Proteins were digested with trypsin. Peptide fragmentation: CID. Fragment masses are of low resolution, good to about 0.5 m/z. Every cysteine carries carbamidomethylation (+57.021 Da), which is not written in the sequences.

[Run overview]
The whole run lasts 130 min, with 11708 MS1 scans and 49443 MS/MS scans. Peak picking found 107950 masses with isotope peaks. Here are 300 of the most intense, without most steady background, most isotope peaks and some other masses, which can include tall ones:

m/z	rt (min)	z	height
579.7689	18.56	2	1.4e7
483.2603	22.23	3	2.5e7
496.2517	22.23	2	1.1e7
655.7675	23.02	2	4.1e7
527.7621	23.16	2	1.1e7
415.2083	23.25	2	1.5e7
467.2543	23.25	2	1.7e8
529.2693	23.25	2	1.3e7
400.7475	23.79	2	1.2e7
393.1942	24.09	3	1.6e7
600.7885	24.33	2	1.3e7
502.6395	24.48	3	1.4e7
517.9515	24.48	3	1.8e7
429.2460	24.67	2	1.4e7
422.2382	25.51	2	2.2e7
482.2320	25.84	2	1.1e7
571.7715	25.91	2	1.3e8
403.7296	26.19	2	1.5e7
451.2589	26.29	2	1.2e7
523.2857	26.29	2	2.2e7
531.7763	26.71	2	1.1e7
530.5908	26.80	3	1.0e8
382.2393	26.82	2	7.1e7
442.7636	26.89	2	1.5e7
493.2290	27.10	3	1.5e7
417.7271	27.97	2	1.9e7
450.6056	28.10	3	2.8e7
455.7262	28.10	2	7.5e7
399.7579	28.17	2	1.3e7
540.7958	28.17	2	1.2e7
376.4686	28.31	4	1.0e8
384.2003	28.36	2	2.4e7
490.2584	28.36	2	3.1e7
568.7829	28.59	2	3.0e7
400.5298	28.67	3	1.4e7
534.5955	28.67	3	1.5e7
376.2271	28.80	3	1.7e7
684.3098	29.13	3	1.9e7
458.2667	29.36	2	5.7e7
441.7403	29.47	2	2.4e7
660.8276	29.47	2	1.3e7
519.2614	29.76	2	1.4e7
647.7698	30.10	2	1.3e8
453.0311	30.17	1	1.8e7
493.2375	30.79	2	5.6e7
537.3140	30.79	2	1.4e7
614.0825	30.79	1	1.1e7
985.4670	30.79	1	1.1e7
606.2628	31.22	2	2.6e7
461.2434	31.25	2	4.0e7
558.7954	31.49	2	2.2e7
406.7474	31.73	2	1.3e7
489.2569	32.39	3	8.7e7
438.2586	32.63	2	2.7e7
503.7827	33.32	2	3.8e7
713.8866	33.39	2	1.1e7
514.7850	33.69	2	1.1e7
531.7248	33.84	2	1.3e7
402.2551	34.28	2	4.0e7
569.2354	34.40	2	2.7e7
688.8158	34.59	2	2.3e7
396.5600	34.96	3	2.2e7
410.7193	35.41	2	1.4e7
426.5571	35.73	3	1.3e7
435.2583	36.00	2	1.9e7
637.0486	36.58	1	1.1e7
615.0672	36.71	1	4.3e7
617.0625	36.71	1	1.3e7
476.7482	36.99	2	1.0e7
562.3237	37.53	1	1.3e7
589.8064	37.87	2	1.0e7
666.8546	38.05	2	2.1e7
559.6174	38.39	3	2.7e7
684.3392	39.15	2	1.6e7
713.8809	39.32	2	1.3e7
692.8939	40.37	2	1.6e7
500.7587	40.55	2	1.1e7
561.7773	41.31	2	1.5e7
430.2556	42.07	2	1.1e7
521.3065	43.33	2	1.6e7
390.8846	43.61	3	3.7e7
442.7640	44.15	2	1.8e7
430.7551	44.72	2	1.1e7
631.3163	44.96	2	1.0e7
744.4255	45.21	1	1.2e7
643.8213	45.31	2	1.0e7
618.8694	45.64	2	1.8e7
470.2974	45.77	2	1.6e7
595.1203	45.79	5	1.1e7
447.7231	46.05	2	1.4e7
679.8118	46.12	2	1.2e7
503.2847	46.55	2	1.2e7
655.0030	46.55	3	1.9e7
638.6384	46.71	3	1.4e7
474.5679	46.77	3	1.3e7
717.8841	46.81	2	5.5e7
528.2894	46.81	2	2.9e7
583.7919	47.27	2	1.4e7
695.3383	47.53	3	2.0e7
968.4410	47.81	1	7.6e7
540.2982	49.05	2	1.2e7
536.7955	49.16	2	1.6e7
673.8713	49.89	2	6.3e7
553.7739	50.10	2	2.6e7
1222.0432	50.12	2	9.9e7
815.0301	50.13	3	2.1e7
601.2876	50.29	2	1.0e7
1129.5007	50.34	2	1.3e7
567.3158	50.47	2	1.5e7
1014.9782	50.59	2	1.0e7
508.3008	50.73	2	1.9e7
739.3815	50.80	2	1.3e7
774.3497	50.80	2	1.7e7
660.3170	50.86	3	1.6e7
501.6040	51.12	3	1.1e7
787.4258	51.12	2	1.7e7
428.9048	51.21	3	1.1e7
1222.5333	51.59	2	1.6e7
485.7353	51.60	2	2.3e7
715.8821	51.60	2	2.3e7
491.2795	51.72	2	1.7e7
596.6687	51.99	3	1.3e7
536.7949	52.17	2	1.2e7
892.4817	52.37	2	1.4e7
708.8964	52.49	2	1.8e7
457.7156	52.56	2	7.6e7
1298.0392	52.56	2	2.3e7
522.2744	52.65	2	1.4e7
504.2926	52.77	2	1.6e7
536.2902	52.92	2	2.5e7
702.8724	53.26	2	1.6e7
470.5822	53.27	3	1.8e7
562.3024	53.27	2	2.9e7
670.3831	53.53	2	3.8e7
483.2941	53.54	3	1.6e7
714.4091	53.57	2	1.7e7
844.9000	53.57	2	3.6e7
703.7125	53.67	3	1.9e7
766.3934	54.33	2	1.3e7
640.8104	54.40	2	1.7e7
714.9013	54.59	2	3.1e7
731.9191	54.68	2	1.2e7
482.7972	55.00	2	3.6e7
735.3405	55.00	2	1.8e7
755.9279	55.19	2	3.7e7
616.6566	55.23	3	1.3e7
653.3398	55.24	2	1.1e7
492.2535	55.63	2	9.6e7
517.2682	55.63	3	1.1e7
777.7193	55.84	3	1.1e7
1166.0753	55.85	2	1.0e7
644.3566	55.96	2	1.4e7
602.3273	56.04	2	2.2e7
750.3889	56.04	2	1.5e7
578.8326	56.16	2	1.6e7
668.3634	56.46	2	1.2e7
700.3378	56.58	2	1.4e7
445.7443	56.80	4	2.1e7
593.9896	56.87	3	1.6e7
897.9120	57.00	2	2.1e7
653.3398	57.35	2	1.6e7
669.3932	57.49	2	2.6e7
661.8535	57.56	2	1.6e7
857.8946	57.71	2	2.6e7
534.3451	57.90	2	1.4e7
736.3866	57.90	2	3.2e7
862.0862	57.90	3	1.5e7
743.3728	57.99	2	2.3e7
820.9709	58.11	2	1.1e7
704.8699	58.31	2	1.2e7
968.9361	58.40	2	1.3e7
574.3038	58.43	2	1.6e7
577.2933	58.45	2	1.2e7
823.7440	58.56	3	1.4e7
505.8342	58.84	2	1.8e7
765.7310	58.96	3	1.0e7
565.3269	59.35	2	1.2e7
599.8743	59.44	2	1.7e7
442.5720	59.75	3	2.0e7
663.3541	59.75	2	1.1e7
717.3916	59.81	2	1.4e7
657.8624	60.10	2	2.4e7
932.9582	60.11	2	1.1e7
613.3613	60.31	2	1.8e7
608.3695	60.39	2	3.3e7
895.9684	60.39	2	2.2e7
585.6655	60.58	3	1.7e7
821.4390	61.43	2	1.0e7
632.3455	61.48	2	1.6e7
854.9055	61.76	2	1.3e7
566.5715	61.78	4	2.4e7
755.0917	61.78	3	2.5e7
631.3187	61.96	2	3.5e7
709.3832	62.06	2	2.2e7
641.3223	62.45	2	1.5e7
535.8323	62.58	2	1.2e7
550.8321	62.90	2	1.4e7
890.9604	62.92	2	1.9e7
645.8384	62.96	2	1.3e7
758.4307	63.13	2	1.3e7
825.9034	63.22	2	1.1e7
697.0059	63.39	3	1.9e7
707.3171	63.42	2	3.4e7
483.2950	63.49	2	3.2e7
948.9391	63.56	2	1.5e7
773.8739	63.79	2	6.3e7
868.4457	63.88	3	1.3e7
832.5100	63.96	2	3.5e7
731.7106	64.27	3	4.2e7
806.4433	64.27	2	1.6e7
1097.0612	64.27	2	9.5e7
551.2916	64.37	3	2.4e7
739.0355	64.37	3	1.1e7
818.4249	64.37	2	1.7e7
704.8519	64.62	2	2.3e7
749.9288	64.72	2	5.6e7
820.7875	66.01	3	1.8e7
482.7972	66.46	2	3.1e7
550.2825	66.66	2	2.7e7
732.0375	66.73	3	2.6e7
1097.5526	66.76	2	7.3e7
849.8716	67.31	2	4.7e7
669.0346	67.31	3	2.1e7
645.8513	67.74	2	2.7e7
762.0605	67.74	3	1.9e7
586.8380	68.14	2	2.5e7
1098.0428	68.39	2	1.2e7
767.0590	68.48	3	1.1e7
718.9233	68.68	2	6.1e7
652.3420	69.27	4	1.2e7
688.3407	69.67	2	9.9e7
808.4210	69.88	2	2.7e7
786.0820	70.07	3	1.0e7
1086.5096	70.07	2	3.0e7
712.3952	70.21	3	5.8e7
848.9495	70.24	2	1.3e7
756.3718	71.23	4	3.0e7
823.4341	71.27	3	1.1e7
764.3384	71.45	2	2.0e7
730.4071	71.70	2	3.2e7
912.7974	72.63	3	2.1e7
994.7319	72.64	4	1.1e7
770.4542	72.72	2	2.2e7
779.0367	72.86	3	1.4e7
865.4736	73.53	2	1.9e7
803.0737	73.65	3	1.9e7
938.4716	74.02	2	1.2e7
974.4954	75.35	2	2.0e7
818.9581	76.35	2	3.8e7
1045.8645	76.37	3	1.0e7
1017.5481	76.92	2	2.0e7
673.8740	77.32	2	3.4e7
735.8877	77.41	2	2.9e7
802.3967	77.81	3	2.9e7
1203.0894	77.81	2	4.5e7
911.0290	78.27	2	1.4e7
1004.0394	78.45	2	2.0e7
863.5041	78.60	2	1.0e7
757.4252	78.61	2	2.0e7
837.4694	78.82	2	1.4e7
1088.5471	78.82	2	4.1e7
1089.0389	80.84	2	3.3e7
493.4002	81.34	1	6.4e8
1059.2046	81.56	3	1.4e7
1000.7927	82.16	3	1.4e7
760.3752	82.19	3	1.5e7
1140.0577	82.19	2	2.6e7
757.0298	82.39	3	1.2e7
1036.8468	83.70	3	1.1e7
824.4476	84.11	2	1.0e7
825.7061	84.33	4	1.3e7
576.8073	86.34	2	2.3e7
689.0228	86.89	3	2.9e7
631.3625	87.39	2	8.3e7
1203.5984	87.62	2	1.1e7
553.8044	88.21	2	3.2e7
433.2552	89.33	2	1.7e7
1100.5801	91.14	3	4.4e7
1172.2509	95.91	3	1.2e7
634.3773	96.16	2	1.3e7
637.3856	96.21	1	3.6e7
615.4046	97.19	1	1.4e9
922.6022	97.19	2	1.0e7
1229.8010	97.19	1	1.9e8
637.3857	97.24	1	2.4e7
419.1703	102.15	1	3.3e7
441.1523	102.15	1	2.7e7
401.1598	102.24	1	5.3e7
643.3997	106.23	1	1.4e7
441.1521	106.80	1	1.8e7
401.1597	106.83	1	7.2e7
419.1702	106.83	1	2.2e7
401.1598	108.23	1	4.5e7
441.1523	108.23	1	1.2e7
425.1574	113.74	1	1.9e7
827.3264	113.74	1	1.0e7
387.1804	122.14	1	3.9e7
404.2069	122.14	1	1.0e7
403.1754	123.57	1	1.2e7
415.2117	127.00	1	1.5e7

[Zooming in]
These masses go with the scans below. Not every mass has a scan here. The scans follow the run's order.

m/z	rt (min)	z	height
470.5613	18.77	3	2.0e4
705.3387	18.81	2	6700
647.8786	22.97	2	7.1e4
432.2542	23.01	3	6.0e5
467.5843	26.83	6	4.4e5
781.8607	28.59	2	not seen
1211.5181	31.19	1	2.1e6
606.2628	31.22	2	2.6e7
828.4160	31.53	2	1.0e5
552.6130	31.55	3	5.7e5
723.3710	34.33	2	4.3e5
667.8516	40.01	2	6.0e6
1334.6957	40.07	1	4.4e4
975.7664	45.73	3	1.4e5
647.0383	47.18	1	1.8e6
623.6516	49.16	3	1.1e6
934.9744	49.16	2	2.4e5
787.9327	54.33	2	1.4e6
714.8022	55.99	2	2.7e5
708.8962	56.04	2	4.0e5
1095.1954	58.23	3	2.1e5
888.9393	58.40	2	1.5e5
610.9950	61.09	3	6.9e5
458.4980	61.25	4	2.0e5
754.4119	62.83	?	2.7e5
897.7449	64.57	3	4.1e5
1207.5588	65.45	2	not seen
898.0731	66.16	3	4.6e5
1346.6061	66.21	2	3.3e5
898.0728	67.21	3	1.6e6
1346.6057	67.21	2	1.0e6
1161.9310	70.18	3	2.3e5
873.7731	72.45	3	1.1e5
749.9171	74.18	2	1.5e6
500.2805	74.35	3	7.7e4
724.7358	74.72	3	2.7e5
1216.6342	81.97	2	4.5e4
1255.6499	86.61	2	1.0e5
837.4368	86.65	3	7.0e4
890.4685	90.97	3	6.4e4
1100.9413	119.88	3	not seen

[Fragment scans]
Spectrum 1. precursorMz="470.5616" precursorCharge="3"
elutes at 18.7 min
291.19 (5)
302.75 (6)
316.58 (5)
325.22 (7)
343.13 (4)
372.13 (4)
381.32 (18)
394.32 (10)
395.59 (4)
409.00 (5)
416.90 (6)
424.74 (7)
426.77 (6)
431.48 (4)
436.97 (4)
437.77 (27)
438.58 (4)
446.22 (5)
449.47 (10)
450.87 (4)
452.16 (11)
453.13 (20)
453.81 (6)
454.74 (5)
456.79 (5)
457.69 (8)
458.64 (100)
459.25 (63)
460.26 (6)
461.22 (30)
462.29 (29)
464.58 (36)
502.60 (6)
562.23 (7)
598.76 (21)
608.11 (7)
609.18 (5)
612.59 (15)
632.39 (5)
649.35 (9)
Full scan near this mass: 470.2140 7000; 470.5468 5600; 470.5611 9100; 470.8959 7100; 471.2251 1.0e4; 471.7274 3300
Assigned peaks: y3 +GSK 291.19, y5 +GI 461.22, y6 +T 562.23, y7 +S 649.35, y7^2+ 325.22, b6^2+ 381.32, parent-H2O^3+ 464.58
Best match: SRQEMESTGIGSK
ID confidence: 99%

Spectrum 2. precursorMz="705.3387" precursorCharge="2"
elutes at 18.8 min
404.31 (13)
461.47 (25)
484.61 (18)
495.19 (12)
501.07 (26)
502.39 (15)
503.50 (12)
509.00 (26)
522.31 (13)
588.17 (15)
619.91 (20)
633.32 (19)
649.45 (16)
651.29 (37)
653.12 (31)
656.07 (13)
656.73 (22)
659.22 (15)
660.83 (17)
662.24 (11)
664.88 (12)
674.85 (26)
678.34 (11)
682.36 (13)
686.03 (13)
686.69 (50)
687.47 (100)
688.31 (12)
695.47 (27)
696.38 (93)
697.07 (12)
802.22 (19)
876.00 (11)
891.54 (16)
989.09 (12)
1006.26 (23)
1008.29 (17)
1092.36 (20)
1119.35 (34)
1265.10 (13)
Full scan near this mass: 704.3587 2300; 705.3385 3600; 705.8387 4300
Assigned peaks: b4 501.07, b9 1006.26, b10 +I 1119.35, parent-H2O^2+ 696.38
Best match: SRQEMESTGIGSK
ID confidence: 99%

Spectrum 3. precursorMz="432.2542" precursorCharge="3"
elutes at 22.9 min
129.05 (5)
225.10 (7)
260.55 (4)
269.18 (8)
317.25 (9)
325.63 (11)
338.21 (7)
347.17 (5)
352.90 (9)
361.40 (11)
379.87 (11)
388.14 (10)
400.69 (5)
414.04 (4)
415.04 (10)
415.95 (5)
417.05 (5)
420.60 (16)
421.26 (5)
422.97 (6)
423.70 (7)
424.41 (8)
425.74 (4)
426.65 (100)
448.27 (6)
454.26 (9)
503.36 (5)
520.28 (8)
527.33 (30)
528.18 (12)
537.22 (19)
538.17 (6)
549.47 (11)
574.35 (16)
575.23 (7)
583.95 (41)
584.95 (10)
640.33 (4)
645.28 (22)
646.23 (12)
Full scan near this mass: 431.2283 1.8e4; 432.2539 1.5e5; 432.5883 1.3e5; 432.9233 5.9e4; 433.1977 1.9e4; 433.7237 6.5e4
Assigned peaks: y4 388.14, y5 +D 503.36, y6 +A 574.35, y7 +A 645.28, y8^2+ +I 379.87, y9^2+ +H 448.27, y11^2+ +SA 527.33, y12^2+ +I 583.95, b5 537.22, b5^2+ 269.18, b6^2+ +I 325.63, b7^2+ +A 361.40, b9^2+ +AD 454.26, y1-H2O 129.05, b2-NH3 225.10, b5-NH3 520.28, b5 isotope 538.17, y6 isotope 575.23, y7 isotope 646.23
Best match: KISAHIAADVAAK
ID confidence: 98%

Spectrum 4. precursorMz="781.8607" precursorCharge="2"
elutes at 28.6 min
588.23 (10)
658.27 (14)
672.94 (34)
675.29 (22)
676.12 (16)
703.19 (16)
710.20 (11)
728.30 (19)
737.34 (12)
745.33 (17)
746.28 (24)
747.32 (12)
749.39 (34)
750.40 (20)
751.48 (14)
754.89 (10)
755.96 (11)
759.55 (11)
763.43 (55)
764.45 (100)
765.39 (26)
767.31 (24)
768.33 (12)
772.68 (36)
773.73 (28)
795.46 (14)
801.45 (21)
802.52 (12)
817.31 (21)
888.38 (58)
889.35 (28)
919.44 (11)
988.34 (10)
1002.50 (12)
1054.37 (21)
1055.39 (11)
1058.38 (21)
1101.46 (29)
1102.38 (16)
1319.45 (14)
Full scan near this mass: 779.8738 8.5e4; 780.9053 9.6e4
Assigned peaks: y5 588.23, y6 +D 703.19, y7 +N 817.31, y8 +A 888.38, y10 +NV 1101.46, y13^2+ +SGV 672.94, b7 675.29, b8 +A 746.28, b13 1319.45, b7-NH3 658.27, b8-H2O 728.30, b11-H2O 1058.38, parent-H2O^2+ 772.68, b8 isotope 747.32, y8 isotope 889.35, y10 isotope 1102.38
Best match: SMSGVNVANDTDQPK
ID confidence: 99%

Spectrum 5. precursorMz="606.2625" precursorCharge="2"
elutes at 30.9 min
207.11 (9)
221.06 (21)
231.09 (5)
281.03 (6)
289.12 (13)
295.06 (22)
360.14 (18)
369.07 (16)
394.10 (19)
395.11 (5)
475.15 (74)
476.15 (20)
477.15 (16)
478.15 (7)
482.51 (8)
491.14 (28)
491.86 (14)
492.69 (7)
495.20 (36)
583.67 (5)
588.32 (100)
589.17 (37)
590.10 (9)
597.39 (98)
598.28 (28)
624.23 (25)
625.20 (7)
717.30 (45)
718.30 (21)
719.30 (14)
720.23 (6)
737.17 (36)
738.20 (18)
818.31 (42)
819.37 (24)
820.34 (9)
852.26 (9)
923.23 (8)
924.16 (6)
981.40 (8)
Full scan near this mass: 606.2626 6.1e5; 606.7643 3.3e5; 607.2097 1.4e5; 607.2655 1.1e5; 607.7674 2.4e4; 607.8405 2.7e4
Assigned peaks: y2 +NR 289.12, y3 +A 360.14, y4 +D 475.15, y5 +I 588.32, y5^2+ 295.06, y6 +E 717.30, y7 +T 818.31, y8 +Y 981.40, y8^2+ 491.14, b2 +DD 231.09, b3 +Y 394.10, b4 +T 495.20, b5 +E 624.23, b6 +I 737.17, b7 +D 852.26, b8 +A 923.23, parent-H2O^2+ 597.39, b3 isotope 395.11, y4 isotope 476.15, y5 isotope 589.17, b5 isotope 625.20, y6 isotope 718.30, b6 isotope 738.20, y7 isotope 819.37
Best match: DDYTEIDANR
ID confidence: 99%

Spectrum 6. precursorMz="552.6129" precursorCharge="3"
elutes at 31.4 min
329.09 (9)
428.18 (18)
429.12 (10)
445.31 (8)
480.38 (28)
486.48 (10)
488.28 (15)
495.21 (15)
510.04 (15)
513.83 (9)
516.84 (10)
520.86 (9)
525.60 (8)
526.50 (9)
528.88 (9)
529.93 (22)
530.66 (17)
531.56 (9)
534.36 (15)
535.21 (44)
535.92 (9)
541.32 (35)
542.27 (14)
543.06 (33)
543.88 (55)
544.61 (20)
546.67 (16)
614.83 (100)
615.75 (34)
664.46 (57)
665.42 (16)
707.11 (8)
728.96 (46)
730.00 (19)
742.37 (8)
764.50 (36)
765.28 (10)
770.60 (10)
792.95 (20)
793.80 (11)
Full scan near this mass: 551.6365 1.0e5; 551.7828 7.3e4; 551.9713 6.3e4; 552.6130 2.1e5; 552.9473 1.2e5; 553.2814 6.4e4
Assigned peaks: y9^2+ 480.38, y10^2+ +V 529.93, y12^2+ +IG 614.83, y13^2+ +V 664.46, y14^2+ +E 728.96, y14^3+ 486.48, y15^2+ +A 764.50, y16^2+ +G 792.95, b4 329.09, b5 +V 428.18, b6 +I 541.32, parent-H2O^3+ 546.67, b6 isotope 542.27
Best match: AGAEVIGVSGDTVESHK
ID confidence: 99%

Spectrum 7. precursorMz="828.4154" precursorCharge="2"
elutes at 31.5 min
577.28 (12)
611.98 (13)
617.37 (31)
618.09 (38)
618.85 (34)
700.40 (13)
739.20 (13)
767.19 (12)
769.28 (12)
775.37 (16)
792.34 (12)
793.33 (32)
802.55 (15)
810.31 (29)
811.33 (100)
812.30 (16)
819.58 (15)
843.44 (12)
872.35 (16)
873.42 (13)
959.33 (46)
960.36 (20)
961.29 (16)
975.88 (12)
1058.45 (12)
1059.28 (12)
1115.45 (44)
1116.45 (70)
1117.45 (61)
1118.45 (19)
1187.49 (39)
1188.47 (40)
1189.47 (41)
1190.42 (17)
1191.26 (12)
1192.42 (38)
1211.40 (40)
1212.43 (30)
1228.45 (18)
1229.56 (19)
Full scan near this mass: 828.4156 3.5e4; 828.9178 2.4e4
Assigned peaks: y6 700.40, y8 +GD 872.35, y9 +S 959.33, y10 +V 1058.45, y11 +G 1115.45, y12 +I 1228.45, y16^2+ 793.33, parent-H2O^2+ 819.58, y9 isotope 960.36
Best match: AGAEVIGVSGDTVESHK
ID confidence: 90%

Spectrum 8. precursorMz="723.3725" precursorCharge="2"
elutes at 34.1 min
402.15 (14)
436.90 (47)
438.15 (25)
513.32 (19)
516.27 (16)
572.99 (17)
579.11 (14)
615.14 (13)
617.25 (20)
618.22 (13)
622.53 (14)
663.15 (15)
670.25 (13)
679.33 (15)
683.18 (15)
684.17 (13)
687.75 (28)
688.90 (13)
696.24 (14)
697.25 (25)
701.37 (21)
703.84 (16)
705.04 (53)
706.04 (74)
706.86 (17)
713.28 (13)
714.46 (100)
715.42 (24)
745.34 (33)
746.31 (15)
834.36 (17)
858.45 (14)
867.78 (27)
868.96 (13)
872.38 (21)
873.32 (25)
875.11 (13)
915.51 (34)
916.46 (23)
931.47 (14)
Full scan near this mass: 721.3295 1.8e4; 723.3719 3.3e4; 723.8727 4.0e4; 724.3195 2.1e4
Assigned peaks: y4 516.27, y5 +T 617.25, y6 +Q 745.34, y7 +L 858.45, y8 +G 915.51, b7 701.37, b4 or y3 402.15, parent-H2O^2+ 714.46, y6 isotope 746.31, y8 isotope 916.46
Best match: NSSLEGLQTNVQR
ID confidence: 99%

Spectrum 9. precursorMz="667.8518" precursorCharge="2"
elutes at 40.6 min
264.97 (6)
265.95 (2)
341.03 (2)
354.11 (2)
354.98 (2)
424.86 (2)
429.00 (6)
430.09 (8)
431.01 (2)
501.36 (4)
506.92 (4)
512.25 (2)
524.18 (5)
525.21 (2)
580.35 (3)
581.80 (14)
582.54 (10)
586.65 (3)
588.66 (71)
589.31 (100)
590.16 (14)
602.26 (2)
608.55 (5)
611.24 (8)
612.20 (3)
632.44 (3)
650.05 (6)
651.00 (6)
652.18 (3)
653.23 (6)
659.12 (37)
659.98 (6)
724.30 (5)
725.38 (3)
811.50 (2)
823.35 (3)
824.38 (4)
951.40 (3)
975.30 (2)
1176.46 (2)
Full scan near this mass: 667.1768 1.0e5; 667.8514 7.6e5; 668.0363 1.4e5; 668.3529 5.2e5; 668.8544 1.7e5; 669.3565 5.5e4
Assigned peaks: y4 524.18, y5 +E 653.23, y6 +A 724.30, y7 +V 823.35, y8 +Q 951.40, y10 +PQ 1176.46, y10^2+ 589.31, y11^2+ +S 632.44, b5 512.25, b6 +V 611.24, parent-H2O^2+ 659.12, y4 isotope 525.21, b6 isotope 612.20, y6 isotope 725.38
Best match: ASPQQVAEYTLK
ID confidence: 99%

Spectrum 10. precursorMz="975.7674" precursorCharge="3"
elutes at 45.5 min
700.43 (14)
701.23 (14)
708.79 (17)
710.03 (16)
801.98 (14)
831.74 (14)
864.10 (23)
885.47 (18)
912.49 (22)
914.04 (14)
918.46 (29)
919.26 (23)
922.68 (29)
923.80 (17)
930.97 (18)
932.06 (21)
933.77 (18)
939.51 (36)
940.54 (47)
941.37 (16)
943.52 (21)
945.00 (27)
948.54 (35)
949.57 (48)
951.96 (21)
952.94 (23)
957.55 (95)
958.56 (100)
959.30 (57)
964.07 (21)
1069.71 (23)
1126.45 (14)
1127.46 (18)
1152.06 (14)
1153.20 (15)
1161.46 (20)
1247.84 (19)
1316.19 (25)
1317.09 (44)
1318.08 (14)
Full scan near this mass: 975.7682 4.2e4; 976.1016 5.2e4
Assigned peaks: -
Best match: unassigned

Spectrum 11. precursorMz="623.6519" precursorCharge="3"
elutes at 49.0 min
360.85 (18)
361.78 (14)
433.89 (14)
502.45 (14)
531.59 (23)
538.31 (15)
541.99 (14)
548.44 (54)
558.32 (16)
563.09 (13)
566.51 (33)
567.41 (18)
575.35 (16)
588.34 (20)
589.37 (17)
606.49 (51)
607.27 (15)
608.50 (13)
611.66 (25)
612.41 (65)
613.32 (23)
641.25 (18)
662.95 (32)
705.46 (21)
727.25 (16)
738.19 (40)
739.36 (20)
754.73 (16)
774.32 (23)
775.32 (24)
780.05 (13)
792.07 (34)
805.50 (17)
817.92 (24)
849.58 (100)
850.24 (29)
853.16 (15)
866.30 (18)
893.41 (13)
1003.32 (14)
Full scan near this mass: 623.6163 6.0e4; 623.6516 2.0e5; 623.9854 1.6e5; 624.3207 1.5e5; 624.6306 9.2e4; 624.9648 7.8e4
Assigned peaks: y5 588.34, y7 +GE 774.32, y9 +ND 1003.32, y9^2+ 502.45, y10^2+ +Q 566.51, b4 538.31, b6 +TV 738.19, b7 +Q 866.30, b7^2+ 433.89, b9^2+ +ND 548.44, b11^2+ +GE 641.25, b12^2+ +Q 705.46, b13^2+ +V 754.73, b14^2+ +T 805.50, b6 isotope 739.36
Best match: KFDFTVQNDGEQVTLK
ID confidence: 99%

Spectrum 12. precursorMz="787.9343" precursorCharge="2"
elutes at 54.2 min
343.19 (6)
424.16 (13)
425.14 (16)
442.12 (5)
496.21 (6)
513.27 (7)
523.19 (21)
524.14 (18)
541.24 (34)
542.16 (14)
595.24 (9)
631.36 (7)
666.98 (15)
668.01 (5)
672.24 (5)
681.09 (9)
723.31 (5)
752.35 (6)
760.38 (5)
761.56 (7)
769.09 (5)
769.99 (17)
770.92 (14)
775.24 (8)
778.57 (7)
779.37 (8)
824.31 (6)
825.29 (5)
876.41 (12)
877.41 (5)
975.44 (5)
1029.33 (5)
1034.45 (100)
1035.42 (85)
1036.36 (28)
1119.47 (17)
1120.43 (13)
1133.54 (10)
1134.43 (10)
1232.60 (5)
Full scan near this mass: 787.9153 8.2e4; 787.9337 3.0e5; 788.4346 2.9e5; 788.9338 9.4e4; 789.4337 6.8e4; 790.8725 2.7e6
Assigned peaks: y5 595.24, y6 +Q 723.31, y7 +T 824.31, y9 +PL 1034.45, y10 +V 1133.54, y11^2+ +Q 631.36, y12^2+ +A 666.98, b4 442.12, b5 +V 541.24, b4-H2O 424.16, b5-H2O 523.19, a5 513.27, y3 or b4-NH3 425.14, b5 isotope 542.16
Best match: ELAQVPLTQGIYSR
ID confidence: 99%

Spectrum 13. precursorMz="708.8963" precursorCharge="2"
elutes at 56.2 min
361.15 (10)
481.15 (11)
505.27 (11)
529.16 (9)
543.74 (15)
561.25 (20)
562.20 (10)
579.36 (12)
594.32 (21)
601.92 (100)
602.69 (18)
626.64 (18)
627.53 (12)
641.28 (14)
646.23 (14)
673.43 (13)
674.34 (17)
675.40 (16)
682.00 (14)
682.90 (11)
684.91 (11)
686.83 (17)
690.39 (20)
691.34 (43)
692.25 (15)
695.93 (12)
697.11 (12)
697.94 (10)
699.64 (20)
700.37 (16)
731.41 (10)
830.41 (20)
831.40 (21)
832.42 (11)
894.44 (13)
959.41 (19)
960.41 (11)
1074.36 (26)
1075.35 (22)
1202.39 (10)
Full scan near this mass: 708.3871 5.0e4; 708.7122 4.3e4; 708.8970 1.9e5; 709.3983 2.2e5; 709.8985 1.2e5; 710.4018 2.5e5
Assigned peaks: y2 +WR 361.15, y4 +SL 561.25, y5 +L 674.34, y7 +GV 830.41, y8 +E 959.41, y9 +D 1074.36, y10^2+ +K 601.92, y4 isotope 562.20, y8 isotope 960.41, y9 isotope 1075.35
Best match: TIKDEGVLSLWR
ID confidence: 99%

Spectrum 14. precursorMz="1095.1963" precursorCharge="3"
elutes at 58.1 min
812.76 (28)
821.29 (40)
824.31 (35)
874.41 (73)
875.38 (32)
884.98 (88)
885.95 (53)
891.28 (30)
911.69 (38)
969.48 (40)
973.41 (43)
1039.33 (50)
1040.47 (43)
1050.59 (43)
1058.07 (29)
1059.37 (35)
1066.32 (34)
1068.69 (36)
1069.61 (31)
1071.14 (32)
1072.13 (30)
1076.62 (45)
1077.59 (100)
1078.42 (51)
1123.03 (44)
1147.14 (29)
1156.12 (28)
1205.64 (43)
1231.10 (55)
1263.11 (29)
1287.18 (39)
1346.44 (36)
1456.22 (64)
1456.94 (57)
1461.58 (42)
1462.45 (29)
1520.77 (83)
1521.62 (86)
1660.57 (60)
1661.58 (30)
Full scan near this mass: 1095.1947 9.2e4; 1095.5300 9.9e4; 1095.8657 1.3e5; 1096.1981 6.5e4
Assigned peaks: y8 874.41, y9 +V 973.41, y12 +DEE 1346.44, y13 +D 1461.58, y15 +AQ 1660.57, y21^2+ 1123.03, y24^2+ +ISK 1287.18, b8 824.31, b16^2+ 812.76, b19^2+ +AQD 969.48, b22^2+ +DEE 1156.12, b23^2+ +V 1205.64, b24^2+ +D 1263.11, b28^2+ 1456.22, b29^2+ +E 1520.77, b22-H2O^2+ 1147.14, b18^2+ or b9 911.69, y29^3+ or b10 1039.33, y8 isotope 875.38, y13 isotope 1462.45, y15 isotope 1661.58
Best match: APDLSNIISKPETSAVAQDDEEVDETGVEPK
ID confidence: 90%

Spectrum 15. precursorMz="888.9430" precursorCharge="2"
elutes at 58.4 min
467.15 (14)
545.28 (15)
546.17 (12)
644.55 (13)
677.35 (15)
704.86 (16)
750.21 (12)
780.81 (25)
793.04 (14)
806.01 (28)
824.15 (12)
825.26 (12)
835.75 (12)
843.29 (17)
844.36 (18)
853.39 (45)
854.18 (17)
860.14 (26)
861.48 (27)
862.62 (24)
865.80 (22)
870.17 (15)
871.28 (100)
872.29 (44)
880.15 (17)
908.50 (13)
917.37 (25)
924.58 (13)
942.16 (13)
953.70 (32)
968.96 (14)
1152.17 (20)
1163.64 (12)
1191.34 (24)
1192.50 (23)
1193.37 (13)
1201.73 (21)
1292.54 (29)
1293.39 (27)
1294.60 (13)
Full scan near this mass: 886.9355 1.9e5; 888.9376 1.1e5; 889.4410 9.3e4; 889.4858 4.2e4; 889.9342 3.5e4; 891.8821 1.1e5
Assigned peaks: y5 545.28, y12 1292.54, y16^2+ 853.39, b5-H2O 467.15, b8-NH3 843.29, y9 or b9 917.37, parent-H2O^2+ 880.15, y12 isotope 1293.39
Best match: AINSVMDEGSEVGELVK
ID confidence: 90%

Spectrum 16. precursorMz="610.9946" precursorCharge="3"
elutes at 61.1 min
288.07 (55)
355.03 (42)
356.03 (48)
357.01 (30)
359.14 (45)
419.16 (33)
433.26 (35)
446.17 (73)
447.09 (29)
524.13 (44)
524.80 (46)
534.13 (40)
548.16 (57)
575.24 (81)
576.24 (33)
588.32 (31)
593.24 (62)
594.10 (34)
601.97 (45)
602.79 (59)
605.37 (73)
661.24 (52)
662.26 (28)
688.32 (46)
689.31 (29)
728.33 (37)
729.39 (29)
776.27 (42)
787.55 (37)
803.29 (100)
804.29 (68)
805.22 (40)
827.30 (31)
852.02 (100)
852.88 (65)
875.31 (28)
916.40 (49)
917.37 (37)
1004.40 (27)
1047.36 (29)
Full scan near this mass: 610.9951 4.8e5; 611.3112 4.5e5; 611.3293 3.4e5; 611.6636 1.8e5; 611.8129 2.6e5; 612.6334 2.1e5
Assigned peaks: y4 433.26, y5 +D 548.16, y6 +L 661.24, y8 +DV 875.31, y9 +E 1004.40, y14^2+ 787.55, y15^2+ +E 852.02, b6 728.33, b7 +V 827.30, y6 isotope 662.26
Best match: KEDLELVEDVLDSAKK
ID confidence: 99%

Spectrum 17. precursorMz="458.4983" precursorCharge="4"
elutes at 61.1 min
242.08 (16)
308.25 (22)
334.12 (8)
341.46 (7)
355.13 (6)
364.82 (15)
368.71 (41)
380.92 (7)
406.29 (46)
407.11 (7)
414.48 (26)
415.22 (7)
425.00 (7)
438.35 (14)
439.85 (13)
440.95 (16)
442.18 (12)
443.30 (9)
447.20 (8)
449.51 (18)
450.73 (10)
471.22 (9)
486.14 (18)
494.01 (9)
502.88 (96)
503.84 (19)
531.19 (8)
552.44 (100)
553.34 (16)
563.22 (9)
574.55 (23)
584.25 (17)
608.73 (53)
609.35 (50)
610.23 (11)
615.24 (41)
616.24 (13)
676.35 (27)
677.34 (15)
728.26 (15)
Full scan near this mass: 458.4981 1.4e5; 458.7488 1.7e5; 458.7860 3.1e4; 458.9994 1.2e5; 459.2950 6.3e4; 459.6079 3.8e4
Assigned peaks: y7^2+ 380.92, y8^2+ +D 438.35, y9^2+ +E 502.88, y10^2+ +V 552.44, y10^3+ 368.71, y11^2+ +L 608.73, y11^3+ 406.29, y12^3+ +E 449.51, b4 486.14, b5 +E 615.24, b5^2+ 308.25, b6 +L 728.26, b6^2+ 364.82, b7^2+ +V 414.48, y4-H2O 415.22, y5-NH3 531.19, b3-H2O 355.13, b5 isotope 616.24
Best match: KEDLELVEDVLDSAKK
ID confidence: 90%

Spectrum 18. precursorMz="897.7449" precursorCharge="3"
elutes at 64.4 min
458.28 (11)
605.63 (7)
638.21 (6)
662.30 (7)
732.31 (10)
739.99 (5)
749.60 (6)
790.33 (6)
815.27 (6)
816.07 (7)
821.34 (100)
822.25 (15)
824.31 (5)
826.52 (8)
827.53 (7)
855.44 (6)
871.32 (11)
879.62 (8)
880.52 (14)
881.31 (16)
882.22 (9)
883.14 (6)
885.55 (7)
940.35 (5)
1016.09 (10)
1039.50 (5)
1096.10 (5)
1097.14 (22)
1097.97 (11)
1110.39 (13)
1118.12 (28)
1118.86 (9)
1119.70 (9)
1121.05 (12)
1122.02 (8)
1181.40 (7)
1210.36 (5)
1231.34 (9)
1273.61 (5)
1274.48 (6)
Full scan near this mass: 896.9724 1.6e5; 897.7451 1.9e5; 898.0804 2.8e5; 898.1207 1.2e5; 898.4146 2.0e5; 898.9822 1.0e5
Assigned peaks: y6 638.21, y8 +GE 824.31, y9 +G 881.31, y11 +GT 1039.50, b17^2+ 855.44, b14-H2O^2+ 732.31, y9 isotope 882.22
Best match: VIPGFMCQGGDFTAGNGTGGESIYGAK
ID confidence: 60%
Could also be: other - 40%

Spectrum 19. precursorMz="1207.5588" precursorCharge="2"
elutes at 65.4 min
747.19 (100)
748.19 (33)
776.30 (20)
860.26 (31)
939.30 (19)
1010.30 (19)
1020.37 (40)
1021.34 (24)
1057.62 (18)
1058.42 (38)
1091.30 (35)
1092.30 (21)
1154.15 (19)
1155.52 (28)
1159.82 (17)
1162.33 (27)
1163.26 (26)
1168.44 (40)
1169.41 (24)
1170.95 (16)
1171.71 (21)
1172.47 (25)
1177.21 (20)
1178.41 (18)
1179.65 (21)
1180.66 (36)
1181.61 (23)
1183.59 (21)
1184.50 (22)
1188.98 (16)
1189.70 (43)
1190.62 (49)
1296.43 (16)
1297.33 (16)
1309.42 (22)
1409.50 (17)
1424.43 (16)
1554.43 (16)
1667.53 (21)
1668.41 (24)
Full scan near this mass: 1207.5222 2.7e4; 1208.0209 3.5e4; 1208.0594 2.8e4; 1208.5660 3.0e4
Assigned peaks: y7 776.30, y8 +Y 939.30, y9 +A 1010.30, y11 +GT 1168.44, y12 +Q 1296.43, y13 +L 1409.50, y18^2+ 1020.37, y11 isotope 1169.41, y12 isotope 1297.33
Best match: STDASLDEWLQGTAYTQSQANK
ID confidence: 90%

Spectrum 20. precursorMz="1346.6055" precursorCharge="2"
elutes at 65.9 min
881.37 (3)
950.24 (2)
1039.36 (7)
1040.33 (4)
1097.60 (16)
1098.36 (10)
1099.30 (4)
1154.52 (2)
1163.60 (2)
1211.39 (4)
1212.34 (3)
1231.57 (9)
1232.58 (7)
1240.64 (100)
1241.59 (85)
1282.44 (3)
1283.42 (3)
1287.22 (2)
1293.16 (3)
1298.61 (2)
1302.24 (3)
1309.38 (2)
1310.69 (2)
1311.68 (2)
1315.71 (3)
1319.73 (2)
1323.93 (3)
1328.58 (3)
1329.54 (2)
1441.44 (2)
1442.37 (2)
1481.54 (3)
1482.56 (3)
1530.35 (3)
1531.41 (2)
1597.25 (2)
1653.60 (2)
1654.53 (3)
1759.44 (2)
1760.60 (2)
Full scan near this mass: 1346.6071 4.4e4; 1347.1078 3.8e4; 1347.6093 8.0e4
Assigned peaks: y9 881.37, y11 +GT 1039.36, y13 +GN[+0.9840] 1211.39, y14 +A 1282.44, y23^2+ 1163.60, y25^2+ +PG 1240.64, b12 1309.38, b14 +TA 1481.54, b16 +GN[+0.9840] 1653.60, y25-H2O^2+ 1231.57, y11 isotope 1040.33, y13 isotope 1212.34, y14 isotope 1283.42, b14 isotope 1482.56
Best match: VIPGFMCQGGDFTAGN[+0.9840]GTGGESIYGAK
ID confidence: 90%

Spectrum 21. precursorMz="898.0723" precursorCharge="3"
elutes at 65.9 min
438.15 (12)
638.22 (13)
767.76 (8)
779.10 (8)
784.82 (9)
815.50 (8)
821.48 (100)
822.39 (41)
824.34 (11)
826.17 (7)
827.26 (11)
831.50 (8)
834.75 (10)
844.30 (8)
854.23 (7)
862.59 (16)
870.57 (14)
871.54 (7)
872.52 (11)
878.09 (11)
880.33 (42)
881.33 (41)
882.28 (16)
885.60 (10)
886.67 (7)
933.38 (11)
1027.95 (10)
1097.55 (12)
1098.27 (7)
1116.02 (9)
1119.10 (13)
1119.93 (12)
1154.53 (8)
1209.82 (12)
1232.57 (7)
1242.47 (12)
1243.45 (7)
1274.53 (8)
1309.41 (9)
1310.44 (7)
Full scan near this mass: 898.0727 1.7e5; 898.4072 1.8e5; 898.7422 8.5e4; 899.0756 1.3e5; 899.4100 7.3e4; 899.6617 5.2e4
Assigned peaks: y4 438.15, y6 +SI 638.22, y8 +GE 824.34, y9 +G 881.33, y12 +N[+0.9840]GT 1154.53, y19^2+ 880.33, b8 933.38, b12 1309.41, b16^2+ 827.26, b21^2+ 1027.95, b24^2+ +SIY 1209.82, b23-H2O^2+ 1119.10, y9 isotope 882.28, b12 isotope 1310.44
Best match: VIPGFMCQGGDFTAGN[+0.9840]GTGGESIYGAK
ID confidence: 90%

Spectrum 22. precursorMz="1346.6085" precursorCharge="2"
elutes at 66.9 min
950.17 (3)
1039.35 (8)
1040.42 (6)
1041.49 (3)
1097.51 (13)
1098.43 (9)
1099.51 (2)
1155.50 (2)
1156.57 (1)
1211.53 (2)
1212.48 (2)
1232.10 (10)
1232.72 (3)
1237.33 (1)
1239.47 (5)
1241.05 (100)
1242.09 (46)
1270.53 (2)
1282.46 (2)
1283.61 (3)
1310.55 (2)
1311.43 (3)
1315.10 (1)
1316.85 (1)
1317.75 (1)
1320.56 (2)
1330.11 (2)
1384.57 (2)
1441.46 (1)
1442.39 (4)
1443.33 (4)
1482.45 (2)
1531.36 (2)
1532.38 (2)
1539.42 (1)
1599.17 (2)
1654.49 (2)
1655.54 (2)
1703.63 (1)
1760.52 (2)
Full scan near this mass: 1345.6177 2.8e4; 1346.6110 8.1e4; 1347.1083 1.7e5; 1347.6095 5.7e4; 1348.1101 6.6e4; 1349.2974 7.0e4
Assigned peaks: -
Best match: no reliable match

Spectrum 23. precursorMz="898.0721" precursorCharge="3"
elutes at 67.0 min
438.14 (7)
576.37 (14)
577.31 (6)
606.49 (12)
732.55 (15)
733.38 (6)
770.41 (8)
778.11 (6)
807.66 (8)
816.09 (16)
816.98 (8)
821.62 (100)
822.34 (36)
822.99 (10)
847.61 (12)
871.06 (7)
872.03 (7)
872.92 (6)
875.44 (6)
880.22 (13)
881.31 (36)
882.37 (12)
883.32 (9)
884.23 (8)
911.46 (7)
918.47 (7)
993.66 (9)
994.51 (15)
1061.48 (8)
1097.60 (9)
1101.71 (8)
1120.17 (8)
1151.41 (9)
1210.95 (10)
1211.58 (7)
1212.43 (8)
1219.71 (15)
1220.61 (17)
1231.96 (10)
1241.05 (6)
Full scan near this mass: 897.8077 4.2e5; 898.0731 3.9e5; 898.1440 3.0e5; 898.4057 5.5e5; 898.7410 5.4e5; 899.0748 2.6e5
Assigned peaks: y4 438.14, y9 881.31, y13 1211.58, y13^2+ 606.49, y19^2+ 880.22, b14-H2O^2+ 732.55, y9 isotope 882.37
Best match: VIPGFMCQGGDFTAGN[+0.9840]GTGGESIYGAK
ID confidence: 40%
Could also be: other - 60%

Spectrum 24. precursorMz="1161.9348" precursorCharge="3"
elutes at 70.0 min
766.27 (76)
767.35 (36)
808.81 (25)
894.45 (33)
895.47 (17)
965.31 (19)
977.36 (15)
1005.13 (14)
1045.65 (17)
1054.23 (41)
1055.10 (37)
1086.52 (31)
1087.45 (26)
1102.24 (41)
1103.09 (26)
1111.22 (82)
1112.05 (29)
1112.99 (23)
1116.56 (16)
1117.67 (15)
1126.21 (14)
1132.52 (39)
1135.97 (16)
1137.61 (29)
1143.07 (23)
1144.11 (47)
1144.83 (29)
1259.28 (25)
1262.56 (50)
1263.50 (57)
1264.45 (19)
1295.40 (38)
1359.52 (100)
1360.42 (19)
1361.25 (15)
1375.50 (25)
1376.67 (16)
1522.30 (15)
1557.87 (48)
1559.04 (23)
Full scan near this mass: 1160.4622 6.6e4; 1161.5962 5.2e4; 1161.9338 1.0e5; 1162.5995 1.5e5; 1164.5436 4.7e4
Assigned peaks: y8 766.27, y9 +Q 894.45, y10 +A 965.31, y13 +PSL 1262.56, y14 +L 1375.50, y23^2+ 1144.83, b21^2+ 1111.22, b25^2+ 1295.40, b26^2+ +Q 1359.52, y8 isotope 767.35, y14 isotope 1376.67
Best match: VEAEGIPHTYVSSNSFAGYVLPSLAQPGATAPPR
ID confidence: 90%

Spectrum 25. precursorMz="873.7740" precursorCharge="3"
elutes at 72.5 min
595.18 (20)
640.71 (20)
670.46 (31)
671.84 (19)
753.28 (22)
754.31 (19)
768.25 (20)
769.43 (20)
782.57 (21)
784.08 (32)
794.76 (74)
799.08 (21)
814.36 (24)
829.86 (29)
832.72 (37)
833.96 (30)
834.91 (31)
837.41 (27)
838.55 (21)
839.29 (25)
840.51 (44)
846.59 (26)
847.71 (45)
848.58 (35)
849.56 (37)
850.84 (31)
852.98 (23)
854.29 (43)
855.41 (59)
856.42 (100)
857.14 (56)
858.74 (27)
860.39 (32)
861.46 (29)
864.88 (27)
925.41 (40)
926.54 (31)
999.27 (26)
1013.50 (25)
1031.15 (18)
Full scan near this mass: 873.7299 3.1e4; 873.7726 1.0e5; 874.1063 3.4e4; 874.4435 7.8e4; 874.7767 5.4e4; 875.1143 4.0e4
Assigned peaks: y5 595.18, y7 +SA 753.28, y8 +T 854.29, y9 +A 925.41, y13^2+ 670.46, b13^2+ 640.71, b21^2+ 1013.50, y8-NH3 837.41, b16-H2O^2+ or y15-H2O^2+ 782.57
Best match: IHSGSVLASGEELPFGIATSAFDGTR
ID confidence: 60%
Could also be: other - 40%

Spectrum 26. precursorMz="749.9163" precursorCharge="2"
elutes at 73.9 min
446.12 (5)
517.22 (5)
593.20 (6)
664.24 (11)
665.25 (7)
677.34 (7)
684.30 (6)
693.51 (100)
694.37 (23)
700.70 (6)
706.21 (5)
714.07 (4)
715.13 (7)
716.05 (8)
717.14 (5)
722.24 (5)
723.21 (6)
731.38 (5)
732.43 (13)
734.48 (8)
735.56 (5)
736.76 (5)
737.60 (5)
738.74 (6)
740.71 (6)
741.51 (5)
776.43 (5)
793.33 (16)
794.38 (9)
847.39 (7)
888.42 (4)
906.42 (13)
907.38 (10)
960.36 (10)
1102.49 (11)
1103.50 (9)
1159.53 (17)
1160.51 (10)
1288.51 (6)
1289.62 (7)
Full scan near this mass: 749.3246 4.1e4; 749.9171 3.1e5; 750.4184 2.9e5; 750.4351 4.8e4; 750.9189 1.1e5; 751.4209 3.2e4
Assigned peaks: y4 446.12, y5 +A 517.22, y6 +F 664.24, y7 +E 793.33, y8 +L 906.42, y10 +PV 1102.49, y11 +G 1159.53, y12 +E 1288.51, y13^2+ +P 693.51, b6 593.20, b7 +L 706.21, y8-H2O 888.42, y13-H2O^2+ 684.30, parent-H2O^2+ 740.71, y7 isotope 794.38, y10 isotope 1103.50, y11 isotope 1160.51
Best match: IPEGPVLEFASALR
ID confidence: 99%

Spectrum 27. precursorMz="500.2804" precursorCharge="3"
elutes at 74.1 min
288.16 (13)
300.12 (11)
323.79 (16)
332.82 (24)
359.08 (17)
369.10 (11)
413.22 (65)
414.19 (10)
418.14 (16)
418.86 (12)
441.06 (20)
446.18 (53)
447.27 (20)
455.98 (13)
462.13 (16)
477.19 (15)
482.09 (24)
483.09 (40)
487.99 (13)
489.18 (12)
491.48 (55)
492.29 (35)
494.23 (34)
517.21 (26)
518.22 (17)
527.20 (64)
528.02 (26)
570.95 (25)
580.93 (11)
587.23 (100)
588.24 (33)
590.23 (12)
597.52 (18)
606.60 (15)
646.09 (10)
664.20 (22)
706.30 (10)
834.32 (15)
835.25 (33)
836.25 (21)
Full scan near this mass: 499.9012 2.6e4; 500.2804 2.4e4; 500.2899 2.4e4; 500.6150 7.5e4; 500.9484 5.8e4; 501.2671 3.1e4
The same neutral mass as scan 26, at another charge and at about the same time. Recurring here: that scan's b7, y4, y5 and y6.
Assigned peaks: y2 +LR 288.16, y3 +A 359.08, y4 +S 446.18, y5 +A 517.21, y6 +F 664.20, y6^2+ 332.82, b7 706.30, b8 +E 835.25, b8^2+ 418.14, b9^2+ +F 491.48, b10^2+ +A 527.20, b11^2+ +S 570.95, b12^2+ +A 606.60, y4 isotope 447.27, b8 isotope 836.25
Best match: IPEGPVLEFASALR
ID confidence: 99%

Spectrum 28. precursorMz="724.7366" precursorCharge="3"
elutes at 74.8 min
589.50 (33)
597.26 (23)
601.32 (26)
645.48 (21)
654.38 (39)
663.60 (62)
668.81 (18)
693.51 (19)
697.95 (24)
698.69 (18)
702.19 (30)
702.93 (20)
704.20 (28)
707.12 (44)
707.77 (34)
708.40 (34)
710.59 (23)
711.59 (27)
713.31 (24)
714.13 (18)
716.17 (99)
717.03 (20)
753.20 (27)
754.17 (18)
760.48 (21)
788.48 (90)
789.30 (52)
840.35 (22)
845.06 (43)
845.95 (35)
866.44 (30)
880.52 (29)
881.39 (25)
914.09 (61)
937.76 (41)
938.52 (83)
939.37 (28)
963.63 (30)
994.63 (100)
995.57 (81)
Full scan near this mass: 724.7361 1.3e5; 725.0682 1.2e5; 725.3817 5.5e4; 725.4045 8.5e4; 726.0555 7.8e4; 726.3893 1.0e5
Assigned peaks: -
Best match: unknown

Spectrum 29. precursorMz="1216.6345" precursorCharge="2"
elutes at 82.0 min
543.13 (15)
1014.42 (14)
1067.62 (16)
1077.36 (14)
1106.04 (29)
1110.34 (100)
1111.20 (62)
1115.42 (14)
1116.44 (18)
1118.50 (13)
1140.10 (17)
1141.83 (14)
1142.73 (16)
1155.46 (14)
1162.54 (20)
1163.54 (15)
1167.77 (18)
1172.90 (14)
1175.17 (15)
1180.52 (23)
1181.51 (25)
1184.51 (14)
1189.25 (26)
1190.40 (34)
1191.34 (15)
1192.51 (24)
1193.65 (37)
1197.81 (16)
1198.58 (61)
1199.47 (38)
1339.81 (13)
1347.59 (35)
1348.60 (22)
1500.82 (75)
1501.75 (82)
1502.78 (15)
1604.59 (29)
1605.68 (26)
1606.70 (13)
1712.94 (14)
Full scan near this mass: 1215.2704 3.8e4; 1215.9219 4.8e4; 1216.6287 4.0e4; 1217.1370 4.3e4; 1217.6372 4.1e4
Assigned peaks: y10 1014.42, y11 +T 1115.42, y13 +MT 1347.59, y16 +GSL 1604.59, b12-H2O 1067.62, b13-H2O 1198.58, b16-H2O 1501.75, y5 or a6 543.13, b13-H2O isotope 1199.47, y13 isotope 1348.60, b16-H2O isotope 1502.78, y16 isotope 1605.68
Best match: TALVDAASVGSLMTTTEAAVVEAPK
ID confidence: 60%
Could also be: other - 40%

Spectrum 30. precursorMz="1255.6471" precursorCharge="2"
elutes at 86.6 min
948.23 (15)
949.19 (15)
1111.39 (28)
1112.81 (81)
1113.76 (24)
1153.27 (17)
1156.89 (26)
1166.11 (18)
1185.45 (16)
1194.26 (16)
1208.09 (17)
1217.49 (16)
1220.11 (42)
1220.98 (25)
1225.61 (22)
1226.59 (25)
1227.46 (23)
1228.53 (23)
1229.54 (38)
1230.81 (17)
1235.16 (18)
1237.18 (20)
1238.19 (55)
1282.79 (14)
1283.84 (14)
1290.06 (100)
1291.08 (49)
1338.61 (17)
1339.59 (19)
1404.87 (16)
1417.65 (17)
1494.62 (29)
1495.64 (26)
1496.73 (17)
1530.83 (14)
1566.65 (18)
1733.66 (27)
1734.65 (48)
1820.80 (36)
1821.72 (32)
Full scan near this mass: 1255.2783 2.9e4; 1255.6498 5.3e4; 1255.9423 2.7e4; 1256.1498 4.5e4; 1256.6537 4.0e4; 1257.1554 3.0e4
Assigned peaks: y9 948.23, y10 +Y 1111.39, y11 +N 1225.61, y12 +L 1338.61, y14 +GV 1494.62, y17 +PAA 1733.66, y18 +S 1820.80, y14 isotope 1495.64, y18 isotope 1821.72
Best match: YGNIEISPAAGVLNYGQGLFEGLK
ID confidence: 85%
Could also be: other - 15%

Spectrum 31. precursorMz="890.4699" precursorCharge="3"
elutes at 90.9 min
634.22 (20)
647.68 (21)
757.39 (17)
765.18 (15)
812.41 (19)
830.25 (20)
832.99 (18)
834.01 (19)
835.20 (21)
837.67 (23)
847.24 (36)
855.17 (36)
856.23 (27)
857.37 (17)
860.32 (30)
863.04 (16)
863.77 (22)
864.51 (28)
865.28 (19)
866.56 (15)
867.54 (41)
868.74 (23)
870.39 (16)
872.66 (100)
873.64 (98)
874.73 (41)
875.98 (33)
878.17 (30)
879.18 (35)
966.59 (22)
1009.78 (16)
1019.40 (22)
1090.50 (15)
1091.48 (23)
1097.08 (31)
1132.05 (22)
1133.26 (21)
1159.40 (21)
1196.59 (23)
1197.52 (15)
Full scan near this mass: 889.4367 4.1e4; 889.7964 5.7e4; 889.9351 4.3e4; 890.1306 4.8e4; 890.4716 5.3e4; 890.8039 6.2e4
Assigned peaks: y6 634.22, b10 1091.48, b21^2+ 1097.08, b22^2+ +A 1132.05, b23^2+ +E 1196.59, b19-H2O^2+ 1009.78, y16^2+ or b16^2+ 847.24
Best match: QLVSQGHILDLFASALDQVGVAEMK
ID confidence: 35%
Could also be: QLVTQGHVLDLFASALDQVGVAEMK - 10%; other - 55%
More than one peptide fits the precursor and some of the fragments.

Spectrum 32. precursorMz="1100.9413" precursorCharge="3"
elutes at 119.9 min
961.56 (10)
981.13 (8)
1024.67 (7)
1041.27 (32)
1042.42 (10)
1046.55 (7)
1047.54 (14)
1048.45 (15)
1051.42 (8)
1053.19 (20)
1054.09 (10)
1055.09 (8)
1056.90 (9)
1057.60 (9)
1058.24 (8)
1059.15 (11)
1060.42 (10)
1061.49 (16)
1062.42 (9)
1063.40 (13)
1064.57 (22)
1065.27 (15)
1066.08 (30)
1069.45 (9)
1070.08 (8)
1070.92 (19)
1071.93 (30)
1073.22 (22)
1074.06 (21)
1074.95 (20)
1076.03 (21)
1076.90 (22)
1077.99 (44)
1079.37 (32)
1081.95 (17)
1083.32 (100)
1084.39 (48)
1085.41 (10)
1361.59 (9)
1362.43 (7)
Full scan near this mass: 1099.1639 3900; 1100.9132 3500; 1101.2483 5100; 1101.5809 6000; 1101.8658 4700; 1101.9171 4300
Assigned peaks: -
Best match: unknown

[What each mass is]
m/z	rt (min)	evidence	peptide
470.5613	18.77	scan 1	SRQEMESTGIGSK
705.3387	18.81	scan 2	SRQEMESTGIGSK
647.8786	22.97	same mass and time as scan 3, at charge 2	KISAHIAADVAAK
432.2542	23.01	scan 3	KISAHIAADVAAK
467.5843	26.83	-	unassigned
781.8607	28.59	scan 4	SMSGVNVANDTDQPK
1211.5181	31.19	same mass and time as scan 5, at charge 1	DDYTEIDANR
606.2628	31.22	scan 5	DDYTEIDANR
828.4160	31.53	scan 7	AGAEVIGVSGDTVESHK
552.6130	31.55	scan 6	AGAEVIGVSGDTVESHK
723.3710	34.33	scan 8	NSSLEGLQTNVQR
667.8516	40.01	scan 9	ASPQQVAEYTLK
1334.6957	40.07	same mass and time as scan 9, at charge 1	ASPQQVAEYTLK
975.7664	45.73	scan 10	unassigned
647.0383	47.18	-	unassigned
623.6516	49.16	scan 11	KFDFTVQNDGEQVTLK
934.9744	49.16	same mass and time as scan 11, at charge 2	KFDFTVQNDGEQVTLK
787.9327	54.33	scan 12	ELAQVPLTQGIYSR
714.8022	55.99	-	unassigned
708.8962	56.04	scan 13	TIKDEGVLSLWR
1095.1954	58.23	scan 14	APDLSNIISKPETSAVAQDDEEVDETGVEPK
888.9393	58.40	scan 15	AINSVMDEGSEVGELVK
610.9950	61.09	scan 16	KEDLELVEDVLDSAKK
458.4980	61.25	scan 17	KEDLELVEDVLDSAKK
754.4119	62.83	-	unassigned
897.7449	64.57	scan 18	VIPGFMCQGGDFTAGNGTGGESIYGAK (uncertain)
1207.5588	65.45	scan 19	STDASLDEWLQGTAYTQSQANK
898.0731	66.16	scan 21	VIPGFMCQGGDFTAGN[+0.9840]GTGGESIYGAK
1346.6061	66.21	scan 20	VIPGFMCQGGDFTAGN[+0.9840]GTGGESIYGAK
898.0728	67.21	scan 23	VIPGFMCQGGDFTAGN[+0.9840]GTGGESIYGAK (only a guess)
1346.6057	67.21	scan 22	unassigned
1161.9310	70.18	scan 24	VEAEGIPHTYVSSNSFAGYVLPSLAQPGATAPPR
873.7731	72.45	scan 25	IHSGSVLASGEELPFGIATSAFDGTR (uncertain)
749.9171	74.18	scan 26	IPEGPVLEFASALR
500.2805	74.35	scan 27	IPEGPVLEFASALR
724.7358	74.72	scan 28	unassigned
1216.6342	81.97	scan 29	TALVDAASVGSLMTTTEAAVVEAPK (uncertain)
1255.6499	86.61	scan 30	YGNIEISPAAGVLNYGQGLFEGLK
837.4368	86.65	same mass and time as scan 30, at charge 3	YGNIEISPAAGVLNYGQGLFEGLK
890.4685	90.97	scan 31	QLVSQGHILDLFASALDQVGVAEMK (only a guess)
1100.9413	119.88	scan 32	unassigned